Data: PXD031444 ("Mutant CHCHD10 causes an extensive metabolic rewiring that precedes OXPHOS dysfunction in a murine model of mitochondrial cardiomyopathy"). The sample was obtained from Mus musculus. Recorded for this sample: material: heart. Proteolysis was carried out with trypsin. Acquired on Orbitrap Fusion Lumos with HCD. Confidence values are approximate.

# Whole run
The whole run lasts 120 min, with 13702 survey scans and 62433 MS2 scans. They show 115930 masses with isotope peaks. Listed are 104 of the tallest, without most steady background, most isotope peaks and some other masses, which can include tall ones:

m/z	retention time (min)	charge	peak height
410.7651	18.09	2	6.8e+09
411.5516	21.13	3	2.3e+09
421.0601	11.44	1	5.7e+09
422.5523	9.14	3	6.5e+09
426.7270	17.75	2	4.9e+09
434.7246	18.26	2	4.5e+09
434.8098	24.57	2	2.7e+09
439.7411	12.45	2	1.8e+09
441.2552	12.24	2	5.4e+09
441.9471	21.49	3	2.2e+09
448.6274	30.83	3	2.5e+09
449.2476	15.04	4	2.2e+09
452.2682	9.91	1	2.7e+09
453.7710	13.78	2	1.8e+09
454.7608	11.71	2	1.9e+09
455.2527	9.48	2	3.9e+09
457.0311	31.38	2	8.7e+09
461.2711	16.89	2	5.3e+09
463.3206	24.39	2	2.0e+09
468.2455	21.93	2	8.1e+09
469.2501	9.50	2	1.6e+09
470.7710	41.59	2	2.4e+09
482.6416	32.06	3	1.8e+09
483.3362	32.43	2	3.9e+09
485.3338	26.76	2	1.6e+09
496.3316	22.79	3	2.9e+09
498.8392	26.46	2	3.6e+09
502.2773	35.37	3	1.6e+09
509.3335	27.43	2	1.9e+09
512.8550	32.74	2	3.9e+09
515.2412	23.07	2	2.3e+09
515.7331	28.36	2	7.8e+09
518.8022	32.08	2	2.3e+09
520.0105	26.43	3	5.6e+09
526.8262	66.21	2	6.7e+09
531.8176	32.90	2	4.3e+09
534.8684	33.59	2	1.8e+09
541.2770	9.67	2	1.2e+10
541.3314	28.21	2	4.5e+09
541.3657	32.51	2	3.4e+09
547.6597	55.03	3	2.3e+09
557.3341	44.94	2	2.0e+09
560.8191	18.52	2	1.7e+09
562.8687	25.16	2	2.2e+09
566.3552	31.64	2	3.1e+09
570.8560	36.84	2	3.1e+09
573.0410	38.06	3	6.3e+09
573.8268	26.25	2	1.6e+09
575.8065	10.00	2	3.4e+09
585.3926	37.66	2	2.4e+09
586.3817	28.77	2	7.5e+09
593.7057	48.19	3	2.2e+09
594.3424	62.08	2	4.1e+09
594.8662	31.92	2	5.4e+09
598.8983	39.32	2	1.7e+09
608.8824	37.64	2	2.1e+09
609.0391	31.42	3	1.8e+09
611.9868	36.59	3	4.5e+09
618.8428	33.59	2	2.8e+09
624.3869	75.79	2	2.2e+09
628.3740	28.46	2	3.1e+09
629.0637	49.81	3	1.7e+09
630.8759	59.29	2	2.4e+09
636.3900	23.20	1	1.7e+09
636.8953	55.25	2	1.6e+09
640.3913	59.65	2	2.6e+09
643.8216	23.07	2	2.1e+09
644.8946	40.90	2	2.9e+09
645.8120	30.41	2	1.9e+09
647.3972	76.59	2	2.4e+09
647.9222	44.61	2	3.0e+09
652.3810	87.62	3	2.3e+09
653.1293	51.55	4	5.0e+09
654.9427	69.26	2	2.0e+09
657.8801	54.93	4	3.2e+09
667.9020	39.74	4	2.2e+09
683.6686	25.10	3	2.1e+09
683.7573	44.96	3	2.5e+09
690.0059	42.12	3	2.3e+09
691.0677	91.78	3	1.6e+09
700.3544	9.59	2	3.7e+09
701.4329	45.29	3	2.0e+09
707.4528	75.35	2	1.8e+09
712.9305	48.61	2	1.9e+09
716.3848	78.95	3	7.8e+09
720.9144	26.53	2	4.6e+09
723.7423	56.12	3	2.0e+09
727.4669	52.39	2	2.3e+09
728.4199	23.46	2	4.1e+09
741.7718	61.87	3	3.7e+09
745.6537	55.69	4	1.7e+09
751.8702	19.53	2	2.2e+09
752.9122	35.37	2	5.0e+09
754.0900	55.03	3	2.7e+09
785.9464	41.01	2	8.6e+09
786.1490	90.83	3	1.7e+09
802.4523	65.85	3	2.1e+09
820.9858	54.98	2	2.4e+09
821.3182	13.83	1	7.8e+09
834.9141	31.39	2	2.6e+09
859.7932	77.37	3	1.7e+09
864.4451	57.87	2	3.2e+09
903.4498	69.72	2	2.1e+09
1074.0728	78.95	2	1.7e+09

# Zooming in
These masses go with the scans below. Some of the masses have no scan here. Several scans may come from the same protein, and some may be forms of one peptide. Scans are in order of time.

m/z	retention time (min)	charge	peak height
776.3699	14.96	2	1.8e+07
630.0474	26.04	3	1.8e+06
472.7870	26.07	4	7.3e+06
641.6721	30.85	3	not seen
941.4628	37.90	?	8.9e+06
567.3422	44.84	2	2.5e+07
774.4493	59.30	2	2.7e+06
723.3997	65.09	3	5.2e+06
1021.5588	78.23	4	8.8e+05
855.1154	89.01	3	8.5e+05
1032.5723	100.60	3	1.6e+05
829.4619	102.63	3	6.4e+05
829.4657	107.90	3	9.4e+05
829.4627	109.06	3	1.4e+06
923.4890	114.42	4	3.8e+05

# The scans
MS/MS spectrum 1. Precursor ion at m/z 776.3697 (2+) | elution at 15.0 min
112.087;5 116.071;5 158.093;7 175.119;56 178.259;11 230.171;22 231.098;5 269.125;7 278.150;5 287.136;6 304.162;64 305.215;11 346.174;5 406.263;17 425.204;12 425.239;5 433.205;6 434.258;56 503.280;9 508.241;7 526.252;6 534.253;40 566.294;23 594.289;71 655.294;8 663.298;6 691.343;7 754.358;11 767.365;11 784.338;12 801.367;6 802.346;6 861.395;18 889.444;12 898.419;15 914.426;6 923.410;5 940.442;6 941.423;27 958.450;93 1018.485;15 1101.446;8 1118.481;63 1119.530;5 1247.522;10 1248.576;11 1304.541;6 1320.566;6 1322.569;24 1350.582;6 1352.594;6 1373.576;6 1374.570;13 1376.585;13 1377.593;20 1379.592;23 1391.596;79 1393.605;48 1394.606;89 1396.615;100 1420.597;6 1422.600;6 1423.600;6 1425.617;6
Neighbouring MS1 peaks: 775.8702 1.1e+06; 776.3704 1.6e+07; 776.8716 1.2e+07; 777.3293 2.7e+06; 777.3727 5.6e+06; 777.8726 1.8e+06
Call: (+304.21)-EC(+57.02)PPTETEER
Match probability: 0.99
Source protein: Malonyl-CoA decarboxylase, mitochondrial (Mlycd, Q99J39)
What each peak is: y8 at 958.450; b2 at 594.289; y2 at 304.162; y9 at 1118.481; b1 at 434.258; y1 at 175.119; y4 at 534.253; y8-NH3 at 941.423; a2 at 566.294; y7 at 861.395; a1 at 406.263; b6 at 1018.485; b5 at 889.444; int(PPTE) at 425.204; b8 at 1248.576; whole tag at 305.215; precursor-H2O++ at 767.365; int(PPTETE) at 655.294; y9-NH3 at 1101.446; b3 at 691.343; y1-NH3 at 158.093; y8-H2O at 940.442; int(PPTET) at 526.252; y5 at 663.298; y2-NH3 at 287.136; y3 at 433.205; Imm-R-NH3 at 112.087; b7 at 1119.530; int(TE) at 231.098

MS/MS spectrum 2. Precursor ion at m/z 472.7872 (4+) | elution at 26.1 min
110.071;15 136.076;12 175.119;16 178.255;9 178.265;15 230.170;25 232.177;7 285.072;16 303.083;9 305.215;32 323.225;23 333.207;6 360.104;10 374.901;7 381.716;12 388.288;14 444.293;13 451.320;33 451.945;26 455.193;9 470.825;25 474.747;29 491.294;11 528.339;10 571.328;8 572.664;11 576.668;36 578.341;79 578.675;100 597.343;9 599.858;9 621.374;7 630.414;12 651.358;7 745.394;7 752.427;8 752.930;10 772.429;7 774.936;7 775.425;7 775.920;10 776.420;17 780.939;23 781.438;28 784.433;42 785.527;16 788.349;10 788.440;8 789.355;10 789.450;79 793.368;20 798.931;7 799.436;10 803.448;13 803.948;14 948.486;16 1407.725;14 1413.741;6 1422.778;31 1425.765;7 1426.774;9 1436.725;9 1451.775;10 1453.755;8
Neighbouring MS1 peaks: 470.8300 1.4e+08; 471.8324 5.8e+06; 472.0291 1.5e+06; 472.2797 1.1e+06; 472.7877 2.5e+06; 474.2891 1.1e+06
Call: (+304.21)-WRDADGK(+304.21)K(+304.21)
Match probability: 0.90
Source protein: Large ribosomal subunit protein uL3-like (Rpl3l, E9PWZ3)
What each peak is: y1 at 451.320; whole tag at 305.215; b5++ at 474.747; y3++ at 470.825; b5 at 948.486; b3++ at 381.716; b1 at 491.294; y4++ at 528.339; b3-NH3 at 745.394; y6++ at 621.374

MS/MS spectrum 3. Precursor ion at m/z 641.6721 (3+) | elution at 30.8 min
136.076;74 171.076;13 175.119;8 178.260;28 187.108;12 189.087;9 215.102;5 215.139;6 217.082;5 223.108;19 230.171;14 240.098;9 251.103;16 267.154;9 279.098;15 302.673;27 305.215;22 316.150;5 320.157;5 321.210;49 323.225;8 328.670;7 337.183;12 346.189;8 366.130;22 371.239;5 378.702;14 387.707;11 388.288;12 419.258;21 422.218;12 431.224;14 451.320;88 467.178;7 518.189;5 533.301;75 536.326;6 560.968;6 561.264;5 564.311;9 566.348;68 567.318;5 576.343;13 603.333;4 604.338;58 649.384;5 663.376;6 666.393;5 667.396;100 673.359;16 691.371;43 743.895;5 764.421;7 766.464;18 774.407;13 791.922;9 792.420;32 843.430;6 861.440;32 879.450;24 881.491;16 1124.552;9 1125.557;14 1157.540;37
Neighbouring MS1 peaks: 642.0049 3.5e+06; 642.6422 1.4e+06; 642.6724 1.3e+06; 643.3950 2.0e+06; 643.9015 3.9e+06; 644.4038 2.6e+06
Call: (+304.21)-NNASTSYDVTDK(+304.21)
Match probability: 0.99
Source protein: Large ribosomal subunit protein uL3-like (Rpl3l, E9PWZ3)
What each peak is: y3 at 667.396; y1 at 451.320; b2 at 533.301; Imm-Y at 136.076; y2 at 566.348; b3 at 604.338; b4 at 691.371; b8 at 1157.540; b5 at 792.420; b6-H2O at 861.440; b6 at 879.450; whole tag at 305.215; int(SYD) at 366.130; b1 at 419.258; int(SY-CO) at 223.108; y4 at 766.464; y5 at 881.491; b4-H2O at 673.359; int(SY) at 251.103; int(YD) at 279.098; a3 at 576.343; int(ST-H2O) at 171.076; b5-H2O at 774.407; int(DV-CO) at 187.108; int(ST) at 189.087; a5 at 764.421; int(TSYD) at 467.178; a4 at 663.376; y3-H2O at 649.384; int(DV) at 215.102; int(TD) at 217.082; int(DVT) at 316.150

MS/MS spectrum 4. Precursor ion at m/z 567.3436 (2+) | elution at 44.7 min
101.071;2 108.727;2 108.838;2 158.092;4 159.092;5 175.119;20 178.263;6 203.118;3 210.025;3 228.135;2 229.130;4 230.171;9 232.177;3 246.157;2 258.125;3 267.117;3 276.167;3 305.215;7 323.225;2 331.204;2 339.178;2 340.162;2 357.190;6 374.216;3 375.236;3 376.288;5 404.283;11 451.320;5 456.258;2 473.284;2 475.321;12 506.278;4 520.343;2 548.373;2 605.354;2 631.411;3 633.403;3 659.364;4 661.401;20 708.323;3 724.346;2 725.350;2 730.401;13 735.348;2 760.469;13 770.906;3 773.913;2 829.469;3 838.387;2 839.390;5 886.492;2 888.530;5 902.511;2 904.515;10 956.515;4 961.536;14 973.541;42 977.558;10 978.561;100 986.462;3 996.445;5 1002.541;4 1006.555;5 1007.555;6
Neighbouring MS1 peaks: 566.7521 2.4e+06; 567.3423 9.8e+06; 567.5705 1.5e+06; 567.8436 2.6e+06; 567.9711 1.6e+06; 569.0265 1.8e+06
Call: (+304.21)-VAWVQAR
Match probability: 0.99
Source protein: Large ribosomal subunit protein uL3-like (Rpl3l, E9PWZ3)
What each peak is: y1 at 175.119; b3 at 661.401; b4 at 760.469; y6 at 730.401; b2 at 475.321; b1 at 404.283; whole tag at 305.215; y3-NH3 at 357.190; b5 at 888.530; a1 at 376.288; Imm-W at 159.092; y1-NH3 at 158.092; y5 at 659.364; y2-NH3 at 229.130; a3 at 633.403; y3 at 374.216; y2 at 246.157; Imm-Q at 101.071; y4 at 473.284; y4-NH3 at 456.258

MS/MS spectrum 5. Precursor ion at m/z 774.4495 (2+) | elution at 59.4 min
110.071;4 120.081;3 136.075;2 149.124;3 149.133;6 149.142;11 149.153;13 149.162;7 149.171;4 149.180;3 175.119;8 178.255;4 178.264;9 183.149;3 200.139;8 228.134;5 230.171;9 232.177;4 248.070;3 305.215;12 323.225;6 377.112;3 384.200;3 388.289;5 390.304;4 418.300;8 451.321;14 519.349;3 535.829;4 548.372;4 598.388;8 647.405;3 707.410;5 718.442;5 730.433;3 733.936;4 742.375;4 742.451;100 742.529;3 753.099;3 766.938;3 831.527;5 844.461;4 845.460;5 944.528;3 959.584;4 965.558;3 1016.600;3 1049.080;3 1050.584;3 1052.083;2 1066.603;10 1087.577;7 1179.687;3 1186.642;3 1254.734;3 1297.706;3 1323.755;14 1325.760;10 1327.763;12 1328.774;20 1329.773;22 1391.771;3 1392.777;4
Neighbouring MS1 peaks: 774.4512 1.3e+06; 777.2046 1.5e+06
Call: (+304.21)-LTQALQGPLM(+15.99)R
Match probability: 0.90
Source protein: Malonyl-CoA decarboxylase, mitochondrial (Mlycd, Q99J39)
What each peak is: precursor-CH4SO++ at 742.451; whole tag at 305.215; y10-CH4SO at 1066.603; b1 at 418.300; y1 at 175.119; b5 at 831.527; b4 at 718.442; b6 at 959.584; a1 at 390.304; b3 at 647.405; y9-CH4SO at 965.558; b7 at 1016.600; b2 at 519.349

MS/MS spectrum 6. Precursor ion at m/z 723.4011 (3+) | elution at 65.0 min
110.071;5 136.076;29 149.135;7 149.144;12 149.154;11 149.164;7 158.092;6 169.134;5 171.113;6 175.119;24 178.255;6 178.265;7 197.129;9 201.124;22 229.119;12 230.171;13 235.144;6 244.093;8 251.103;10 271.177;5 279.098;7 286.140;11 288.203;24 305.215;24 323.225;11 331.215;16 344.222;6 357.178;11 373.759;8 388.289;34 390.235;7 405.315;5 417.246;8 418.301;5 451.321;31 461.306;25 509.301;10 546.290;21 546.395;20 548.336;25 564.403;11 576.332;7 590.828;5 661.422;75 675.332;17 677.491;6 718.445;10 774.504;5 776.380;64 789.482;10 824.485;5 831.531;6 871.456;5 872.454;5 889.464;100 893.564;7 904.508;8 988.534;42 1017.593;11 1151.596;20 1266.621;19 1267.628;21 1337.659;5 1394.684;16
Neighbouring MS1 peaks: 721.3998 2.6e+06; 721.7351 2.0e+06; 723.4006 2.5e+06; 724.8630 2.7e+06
Call: LK(+304.21)DLGADYVLTEEELR
Match probability: 0.99
Source protein: Enoyl-[acyl-carrier-protein] reductase, mitochondrial (Mecr, Q9DCS3)
What each peak is: y7 at 889.464; b3 at 661.422; y6 at 776.380; y8 at 988.534; Imm-Y at 136.076; int(K(+304.21)D) at 548.336; y2 at 288.203; whole tag at 305.215; y1 at 175.119; int(DL-CO) at 201.124; y4 at 546.290; y10 isotope at 1267.628; y9 at 1151.596; b2 at 546.395; y10 at 1266.621; y5 at 675.332; b3++ at 331.215; y12 at 1394.684; int(DL) at 229.119; b7 at 1017.593; int(DLG) at 286.140; int(DLGA) at 357.178; int(DY-CO) at 251.103; int(K(+304.21)DLG) at 718.445; b7++ at 509.301; int(GAD) at 244.093; y3 at 417.246; int(DY) at 279.098; b5 at 831.531; y1-NH3 at 158.092; int(LG) at 171.113; b4 at 774.504; b8++ at 590.828; y2-NH3 at 271.177; y7-H2O isotope at 872.454; y7-H2O at 871.456; y11 at 1337.659

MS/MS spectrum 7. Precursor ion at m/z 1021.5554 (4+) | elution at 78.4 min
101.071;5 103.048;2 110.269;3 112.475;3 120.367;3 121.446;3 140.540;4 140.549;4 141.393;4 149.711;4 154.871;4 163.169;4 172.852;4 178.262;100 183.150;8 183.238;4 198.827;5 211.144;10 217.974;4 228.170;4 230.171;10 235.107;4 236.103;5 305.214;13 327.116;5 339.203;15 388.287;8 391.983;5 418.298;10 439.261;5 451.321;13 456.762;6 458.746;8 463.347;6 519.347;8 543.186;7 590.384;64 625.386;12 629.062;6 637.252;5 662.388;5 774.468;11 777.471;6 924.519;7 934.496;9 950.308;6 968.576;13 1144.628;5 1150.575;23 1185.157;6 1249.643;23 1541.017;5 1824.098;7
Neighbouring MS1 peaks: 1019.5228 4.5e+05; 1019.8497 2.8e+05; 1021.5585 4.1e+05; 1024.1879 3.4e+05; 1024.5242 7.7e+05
Call: (+304.21)-LTAPSC(+57.02)SEVPLQGYQQALEASM(+15.99)K(+304.21)PFVSSK(+304.21) via the M+1 peak
Match probability: 0.75
Alternative assignments: (+304.21)-LTAPSC(+57.02)SEVP(+15.99)LQGYQQALEASMK(+304.21)PFVSSK(+304.21) via the M+1 peak [0.10]
Source protein: Enoyl-[acyl-carrier-protein] reductase, mitochondrial (Mecr, Q9DCS3)
What each peak is, assuming the first: b3 at 590.384; b9 at 1249.643; b8 at 1150.575; int(PLQ) at 339.203; whole tag at 305.214; y6 at 968.576; y1 at 451.321; y3 at 625.386; b5 at 774.468; b1 at 418.298; b6 at 934.496; b2 at 519.347; Imm-Q at 101.071

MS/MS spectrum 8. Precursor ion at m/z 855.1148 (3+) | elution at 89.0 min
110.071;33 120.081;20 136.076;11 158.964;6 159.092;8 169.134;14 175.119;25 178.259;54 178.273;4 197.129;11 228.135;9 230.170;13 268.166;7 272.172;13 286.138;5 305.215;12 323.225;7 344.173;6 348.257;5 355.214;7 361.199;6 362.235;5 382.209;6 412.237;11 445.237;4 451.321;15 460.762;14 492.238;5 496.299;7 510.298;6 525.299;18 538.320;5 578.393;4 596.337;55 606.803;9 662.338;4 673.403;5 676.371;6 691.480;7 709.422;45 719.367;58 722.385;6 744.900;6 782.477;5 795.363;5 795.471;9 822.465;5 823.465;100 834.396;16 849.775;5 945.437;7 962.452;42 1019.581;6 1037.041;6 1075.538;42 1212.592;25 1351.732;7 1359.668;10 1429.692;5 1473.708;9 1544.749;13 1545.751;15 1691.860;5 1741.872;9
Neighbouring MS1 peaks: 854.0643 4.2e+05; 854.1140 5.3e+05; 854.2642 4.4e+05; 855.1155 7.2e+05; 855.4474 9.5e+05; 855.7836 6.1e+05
Call: (+304.21)-GYALNPVANFHLQN(+0.98)GAVMWR
Match probability: 0.99
Source protein: Malonyl-CoA decarboxylase, mitochondrial (Mlycd, Q99J39)
What each peak is: b5 at 823.465; y6 at 719.367; b3 at 596.337; b4 at 709.422; y9 at 1075.538; y8 at 962.452; Imm-H at 110.071; y1 at 175.119; y10 at 1212.592; Imm-F at 120.081; b2 at 525.299; y7 at 834.396; y13 isotope at 1545.751; int(PV-CO) at 169.134; y13 at 1544.749; whole tag at 305.215; int(PV) at 197.129; Imm-Y at 136.076; y11 at 1359.668; y12 at 1473.708; a5 at 795.471; int(LN) at 228.135; y10++ at 606.803; Imm-W at 159.092; b10 at 1351.732; y8-NH3 at 945.437; int(PVA) at 268.166; b11++ at 744.900; b7 at 1019.581; int(NPVA) at 382.209; y2-NH3 at 344.173; y2 at 361.199; b1 at 362.235; y3 at 492.238; y5 at 662.338

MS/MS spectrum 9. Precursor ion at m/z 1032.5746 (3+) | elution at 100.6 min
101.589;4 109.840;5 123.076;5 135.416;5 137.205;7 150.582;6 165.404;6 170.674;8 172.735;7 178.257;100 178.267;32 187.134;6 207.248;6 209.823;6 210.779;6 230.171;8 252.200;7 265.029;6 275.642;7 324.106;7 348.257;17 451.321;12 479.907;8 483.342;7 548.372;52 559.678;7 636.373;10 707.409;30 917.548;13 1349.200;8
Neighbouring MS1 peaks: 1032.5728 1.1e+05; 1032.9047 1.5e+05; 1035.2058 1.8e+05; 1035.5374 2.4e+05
Call: (+304.21)-M(+15.99)LAAPINPSDINMIQGNYGLLPK(+304.21) via the M+1 peak
Match probability: 0.60
Alternative assignments: other [0.40]
Source protein: Enoyl-[acyl-carrier-protein] reductase, mitochondrial (Mecr, Q9DCS3), if the peptide is right
What each peak is: y2 at 548.372; b4 at 707.409; b6 at 917.548; y1 at 451.321; b3 at 636.373

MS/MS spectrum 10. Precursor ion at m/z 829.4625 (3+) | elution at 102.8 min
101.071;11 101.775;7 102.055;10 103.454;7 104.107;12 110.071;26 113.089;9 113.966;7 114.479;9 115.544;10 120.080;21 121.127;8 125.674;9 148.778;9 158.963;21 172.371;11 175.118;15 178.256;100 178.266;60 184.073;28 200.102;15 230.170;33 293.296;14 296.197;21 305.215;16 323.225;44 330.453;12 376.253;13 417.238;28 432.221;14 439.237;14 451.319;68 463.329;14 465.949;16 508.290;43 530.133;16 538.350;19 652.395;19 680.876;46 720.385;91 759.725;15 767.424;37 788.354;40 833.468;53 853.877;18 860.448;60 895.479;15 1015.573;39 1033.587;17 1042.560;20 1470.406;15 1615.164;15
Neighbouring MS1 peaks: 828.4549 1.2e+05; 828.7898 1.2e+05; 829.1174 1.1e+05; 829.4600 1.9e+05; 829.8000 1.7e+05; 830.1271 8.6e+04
Call: (+304.21)-ASEQILSLVAQFQN(+0.98)NSK(+304.21)
Match probability: 0.98
Source protein: Malonyl-CoA decarboxylase, mitochondrial (Mlycd, Q99J39)
What each peak is: b4 at 720.385; y1 at 451.319; b5 at 833.468; b7-H2O at 1015.573; y4 at 767.424; Imm-F at 120.080; y6 at 1042.560; y2 at 538.350; y3 at 652.395; b7 at 1033.587; whole tag at 305.215; y5 at 895.479; y5-H2O++ at 439.237; b1 at 376.253; Imm-Q at 101.071; Imm-E at 102.055

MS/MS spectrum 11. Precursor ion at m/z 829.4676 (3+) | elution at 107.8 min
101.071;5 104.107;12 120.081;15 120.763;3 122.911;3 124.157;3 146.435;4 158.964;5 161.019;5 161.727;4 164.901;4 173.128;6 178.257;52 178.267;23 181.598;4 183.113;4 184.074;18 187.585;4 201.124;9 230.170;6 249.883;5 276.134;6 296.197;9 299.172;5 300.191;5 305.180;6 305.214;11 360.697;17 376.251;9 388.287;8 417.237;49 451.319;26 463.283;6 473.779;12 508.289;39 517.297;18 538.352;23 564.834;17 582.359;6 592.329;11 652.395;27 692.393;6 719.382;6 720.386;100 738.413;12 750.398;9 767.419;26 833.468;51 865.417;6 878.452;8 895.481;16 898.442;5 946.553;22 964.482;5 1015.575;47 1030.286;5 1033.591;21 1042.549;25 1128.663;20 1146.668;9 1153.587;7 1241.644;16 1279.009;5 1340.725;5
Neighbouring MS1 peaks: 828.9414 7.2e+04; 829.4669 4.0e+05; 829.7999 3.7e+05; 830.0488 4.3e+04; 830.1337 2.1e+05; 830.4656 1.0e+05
The same precursor as scan 10, but 5 min later. Shared peaks include scan 10's b5, b7, y1, y2, y3, y4, y5 and y6.
Call: (+304.21)-ASEQILSLVAQFQN(+0.98)NSK(+304.21)
Match probability: 0.98
Source protein: Malonyl-CoA decarboxylase, mitochondrial (Mlycd, Q99J39)
What each peak is: b4 at 720.386; b5 at 833.468; b7-H2O at 1015.575; y3 at 652.395; y4 at 767.419; y1 at 451.319; y6 at 1042.549; y2 at 538.352; b6 at 946.553; b7 at 1033.591; b8-H2O at 1128.663; y8 at 1241.644; y5 at 895.481; Imm-F at 120.081; b3 at 592.329; whole tag at 305.214; y4-NH3 at 750.398; b8 at 1146.668; b1 at 376.251; int(LS) at 201.124; y5-NH3 at 878.452; y7-NH3 at 1153.587; a4 at 692.393; b2 at 463.283; int(LS-CO) at 173.128; int(QF) at 276.134; Imm-Q at 101.071; int(VAQ) at 299.172; int(SLV) at 300.191; int(LS-H2O) at 183.113

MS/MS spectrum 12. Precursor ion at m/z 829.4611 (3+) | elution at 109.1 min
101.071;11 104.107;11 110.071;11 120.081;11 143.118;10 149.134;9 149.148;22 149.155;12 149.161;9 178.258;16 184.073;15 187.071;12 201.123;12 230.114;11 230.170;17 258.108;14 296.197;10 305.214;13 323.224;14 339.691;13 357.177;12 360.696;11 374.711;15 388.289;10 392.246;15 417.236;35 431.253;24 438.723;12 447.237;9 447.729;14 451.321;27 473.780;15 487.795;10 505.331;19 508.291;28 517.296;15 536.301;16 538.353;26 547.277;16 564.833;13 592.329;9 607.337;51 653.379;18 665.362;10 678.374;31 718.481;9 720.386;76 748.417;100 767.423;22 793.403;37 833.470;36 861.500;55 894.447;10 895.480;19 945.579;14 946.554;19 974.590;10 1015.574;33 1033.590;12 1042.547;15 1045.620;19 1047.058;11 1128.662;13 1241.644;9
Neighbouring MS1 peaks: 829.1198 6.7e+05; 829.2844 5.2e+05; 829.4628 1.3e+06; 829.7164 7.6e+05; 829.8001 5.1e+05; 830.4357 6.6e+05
The same precursor as scan 10, but 6 min later. A modification may sit on another residue here, which would move the fragments between the two sites. Recurring here: scan 10's b4, b5, b7, y1, y2, y4, y5 and y6.
Call: (+304.21)-ASEQILSLVAQFQNN(+0.98)SK(+304.21)
Match probability: 0.95
Source protein: Malonyl-CoA decarboxylase, mitochondrial (Mlycd, Q99J39)
What each peak is: b4 at 720.386; b5 at 833.470; b7-H2O at 1015.574; y1 at 451.321; y2 at 538.353; y4 at 767.423; b6 at 946.554; y5 at 895.480; y3 at 653.379; y6 at 1042.547; whole tag at 305.214; b8-H2O at 1128.662; b7 at 1033.590; y16-H2O++ at 1047.058; Imm-Q at 101.071; Imm-F at 120.081; y8 at 1241.644; b3 at 592.329

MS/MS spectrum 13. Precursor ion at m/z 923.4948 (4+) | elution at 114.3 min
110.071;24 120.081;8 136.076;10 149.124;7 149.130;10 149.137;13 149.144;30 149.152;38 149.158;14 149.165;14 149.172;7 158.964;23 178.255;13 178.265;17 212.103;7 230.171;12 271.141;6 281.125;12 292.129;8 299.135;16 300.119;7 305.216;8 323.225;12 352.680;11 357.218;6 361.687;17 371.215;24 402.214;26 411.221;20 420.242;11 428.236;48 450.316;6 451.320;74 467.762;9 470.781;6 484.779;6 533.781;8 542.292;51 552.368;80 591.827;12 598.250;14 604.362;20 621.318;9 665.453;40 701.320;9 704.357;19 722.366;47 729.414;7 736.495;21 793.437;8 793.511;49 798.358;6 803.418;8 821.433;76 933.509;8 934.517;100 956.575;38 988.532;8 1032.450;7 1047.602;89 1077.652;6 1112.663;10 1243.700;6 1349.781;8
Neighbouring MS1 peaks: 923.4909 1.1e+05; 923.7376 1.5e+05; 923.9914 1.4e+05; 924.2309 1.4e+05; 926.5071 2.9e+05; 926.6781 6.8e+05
Call: (+304.21)-DSNTVLLPSNPSDVTSM(+15.99)VAQAMGVYGALTK(+304.21)
Match probability: 0.70
Alternative assignments: (+304.21)-DSNTVLLPSNPSDVTSMVAQAM(+15.99)GVYGALTK(+304.21) [0.20]
Source protein: Stomatin-like protein 2, mitochondrial (Stoml2, Q99JB2)
What each peak is, assuming the first: b6 at 934.517; b7 at 1047.602; y2 at 552.368; b5 at 821.433; y1 at 451.320; y5 at 793.511; b4 at 722.366; y3 at 665.453; y6 at 956.575; y4 at 736.495; b4-H2O at 704.357; int(PSN) at 299.135; int(PSNPSD) at 598.250; int(PSN-H2O) at 281.125; b1 at 420.242; y8 at 1112.663; Imm-Y at 136.076; b3 at 621.318; whole tag at 305.216; a5 at 793.437; b5-H2O at 803.418; int(YGA) at 292.129; int(PSD) at 300.119; int(NP) at 212.103; int(AQA) at 271.141; y9 at 1243.700

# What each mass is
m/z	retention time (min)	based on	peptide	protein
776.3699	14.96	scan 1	(+304.21)-EC(+57.02)PPTETEER	Mlycd
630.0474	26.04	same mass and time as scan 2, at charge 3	(+304.21)-WRDADGK(+304.21)K(+304.21)	Rpl3l
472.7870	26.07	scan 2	(+304.21)-WRDADGK(+304.21)K(+304.21)	Rpl3l
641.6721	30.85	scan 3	(+304.21)-NNASTSYDVTDK(+304.21)	Rpl3l
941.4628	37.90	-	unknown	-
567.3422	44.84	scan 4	(+304.21)-VAWVQAR	Rpl3l
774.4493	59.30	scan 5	(+304.21)-LTQALQGPLM(+15.99)R	Mlycd
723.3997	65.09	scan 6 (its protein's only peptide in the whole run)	LK(+304.21)DLGADYVLTEEELR	Mecr (rests on one peptide)
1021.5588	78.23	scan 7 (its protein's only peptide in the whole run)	(+304.21)-LTAPSC(+57.02)SEVPLQGYQQALEASM(+15.99)K(+304.21)PFVSSK(+304.21) via the M+1 peak (site uncertain)	Mecr (rests on one peptide)
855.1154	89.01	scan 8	(+304.21)-GYALNPVANFHLQN(+0.98)GAVMWR	Mlycd
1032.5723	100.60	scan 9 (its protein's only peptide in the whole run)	(+304.21)-M(+15.99)LAAPINPSDINMIQGNYGLLPK(+304.21) via the M+1 peak (uncertain)	Mecr, if the peptide is right (rests on one peptide)
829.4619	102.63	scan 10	(+304.21)-ASEQILSLVAQFQN(+0.98)NSK(+304.21)	Mlycd
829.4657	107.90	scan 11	(+304.21)-ASEQILSLVAQFQN(+0.98)NSK(+304.21)	Mlycd
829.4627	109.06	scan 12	(+304.21)-ASEQILSLVAQFQNN(+0.98)SK(+304.21)	Mlycd
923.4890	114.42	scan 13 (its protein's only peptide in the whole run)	(+304.21)-DSNTVLLPSNPSDVTSM(+15.99)VAQAMGVYGALTK(+304.21) (site uncertain)	Stoml2 (rests on one peptide)

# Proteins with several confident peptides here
- Scans 1, 5, 8, 10, 11 and 12: 4 peptides of Malonyl-CoA decarboxylase, mitochondrial (Mlycd, Q99J39). These scans cover residues 270-279, 389-399, 412-431 and 475-491 of its 492 residues.
- Scans 2, 3 and 4: 3 peptides of Large ribosomal subunit protein uL3-like (Rpl3l, E9PWZ3). These scans cover residues 137-144, 194-200 and 301-312 of its 407 residues.
- Scans 6 and 7: 2 peptides of Enoyl-[acyl-carrier-protein] reductase, mitochondrial (Mecr, Q9DCS3). These scans cover residues 228-243 and 340-368 of its 373 residues. Scan 9 may belong here too.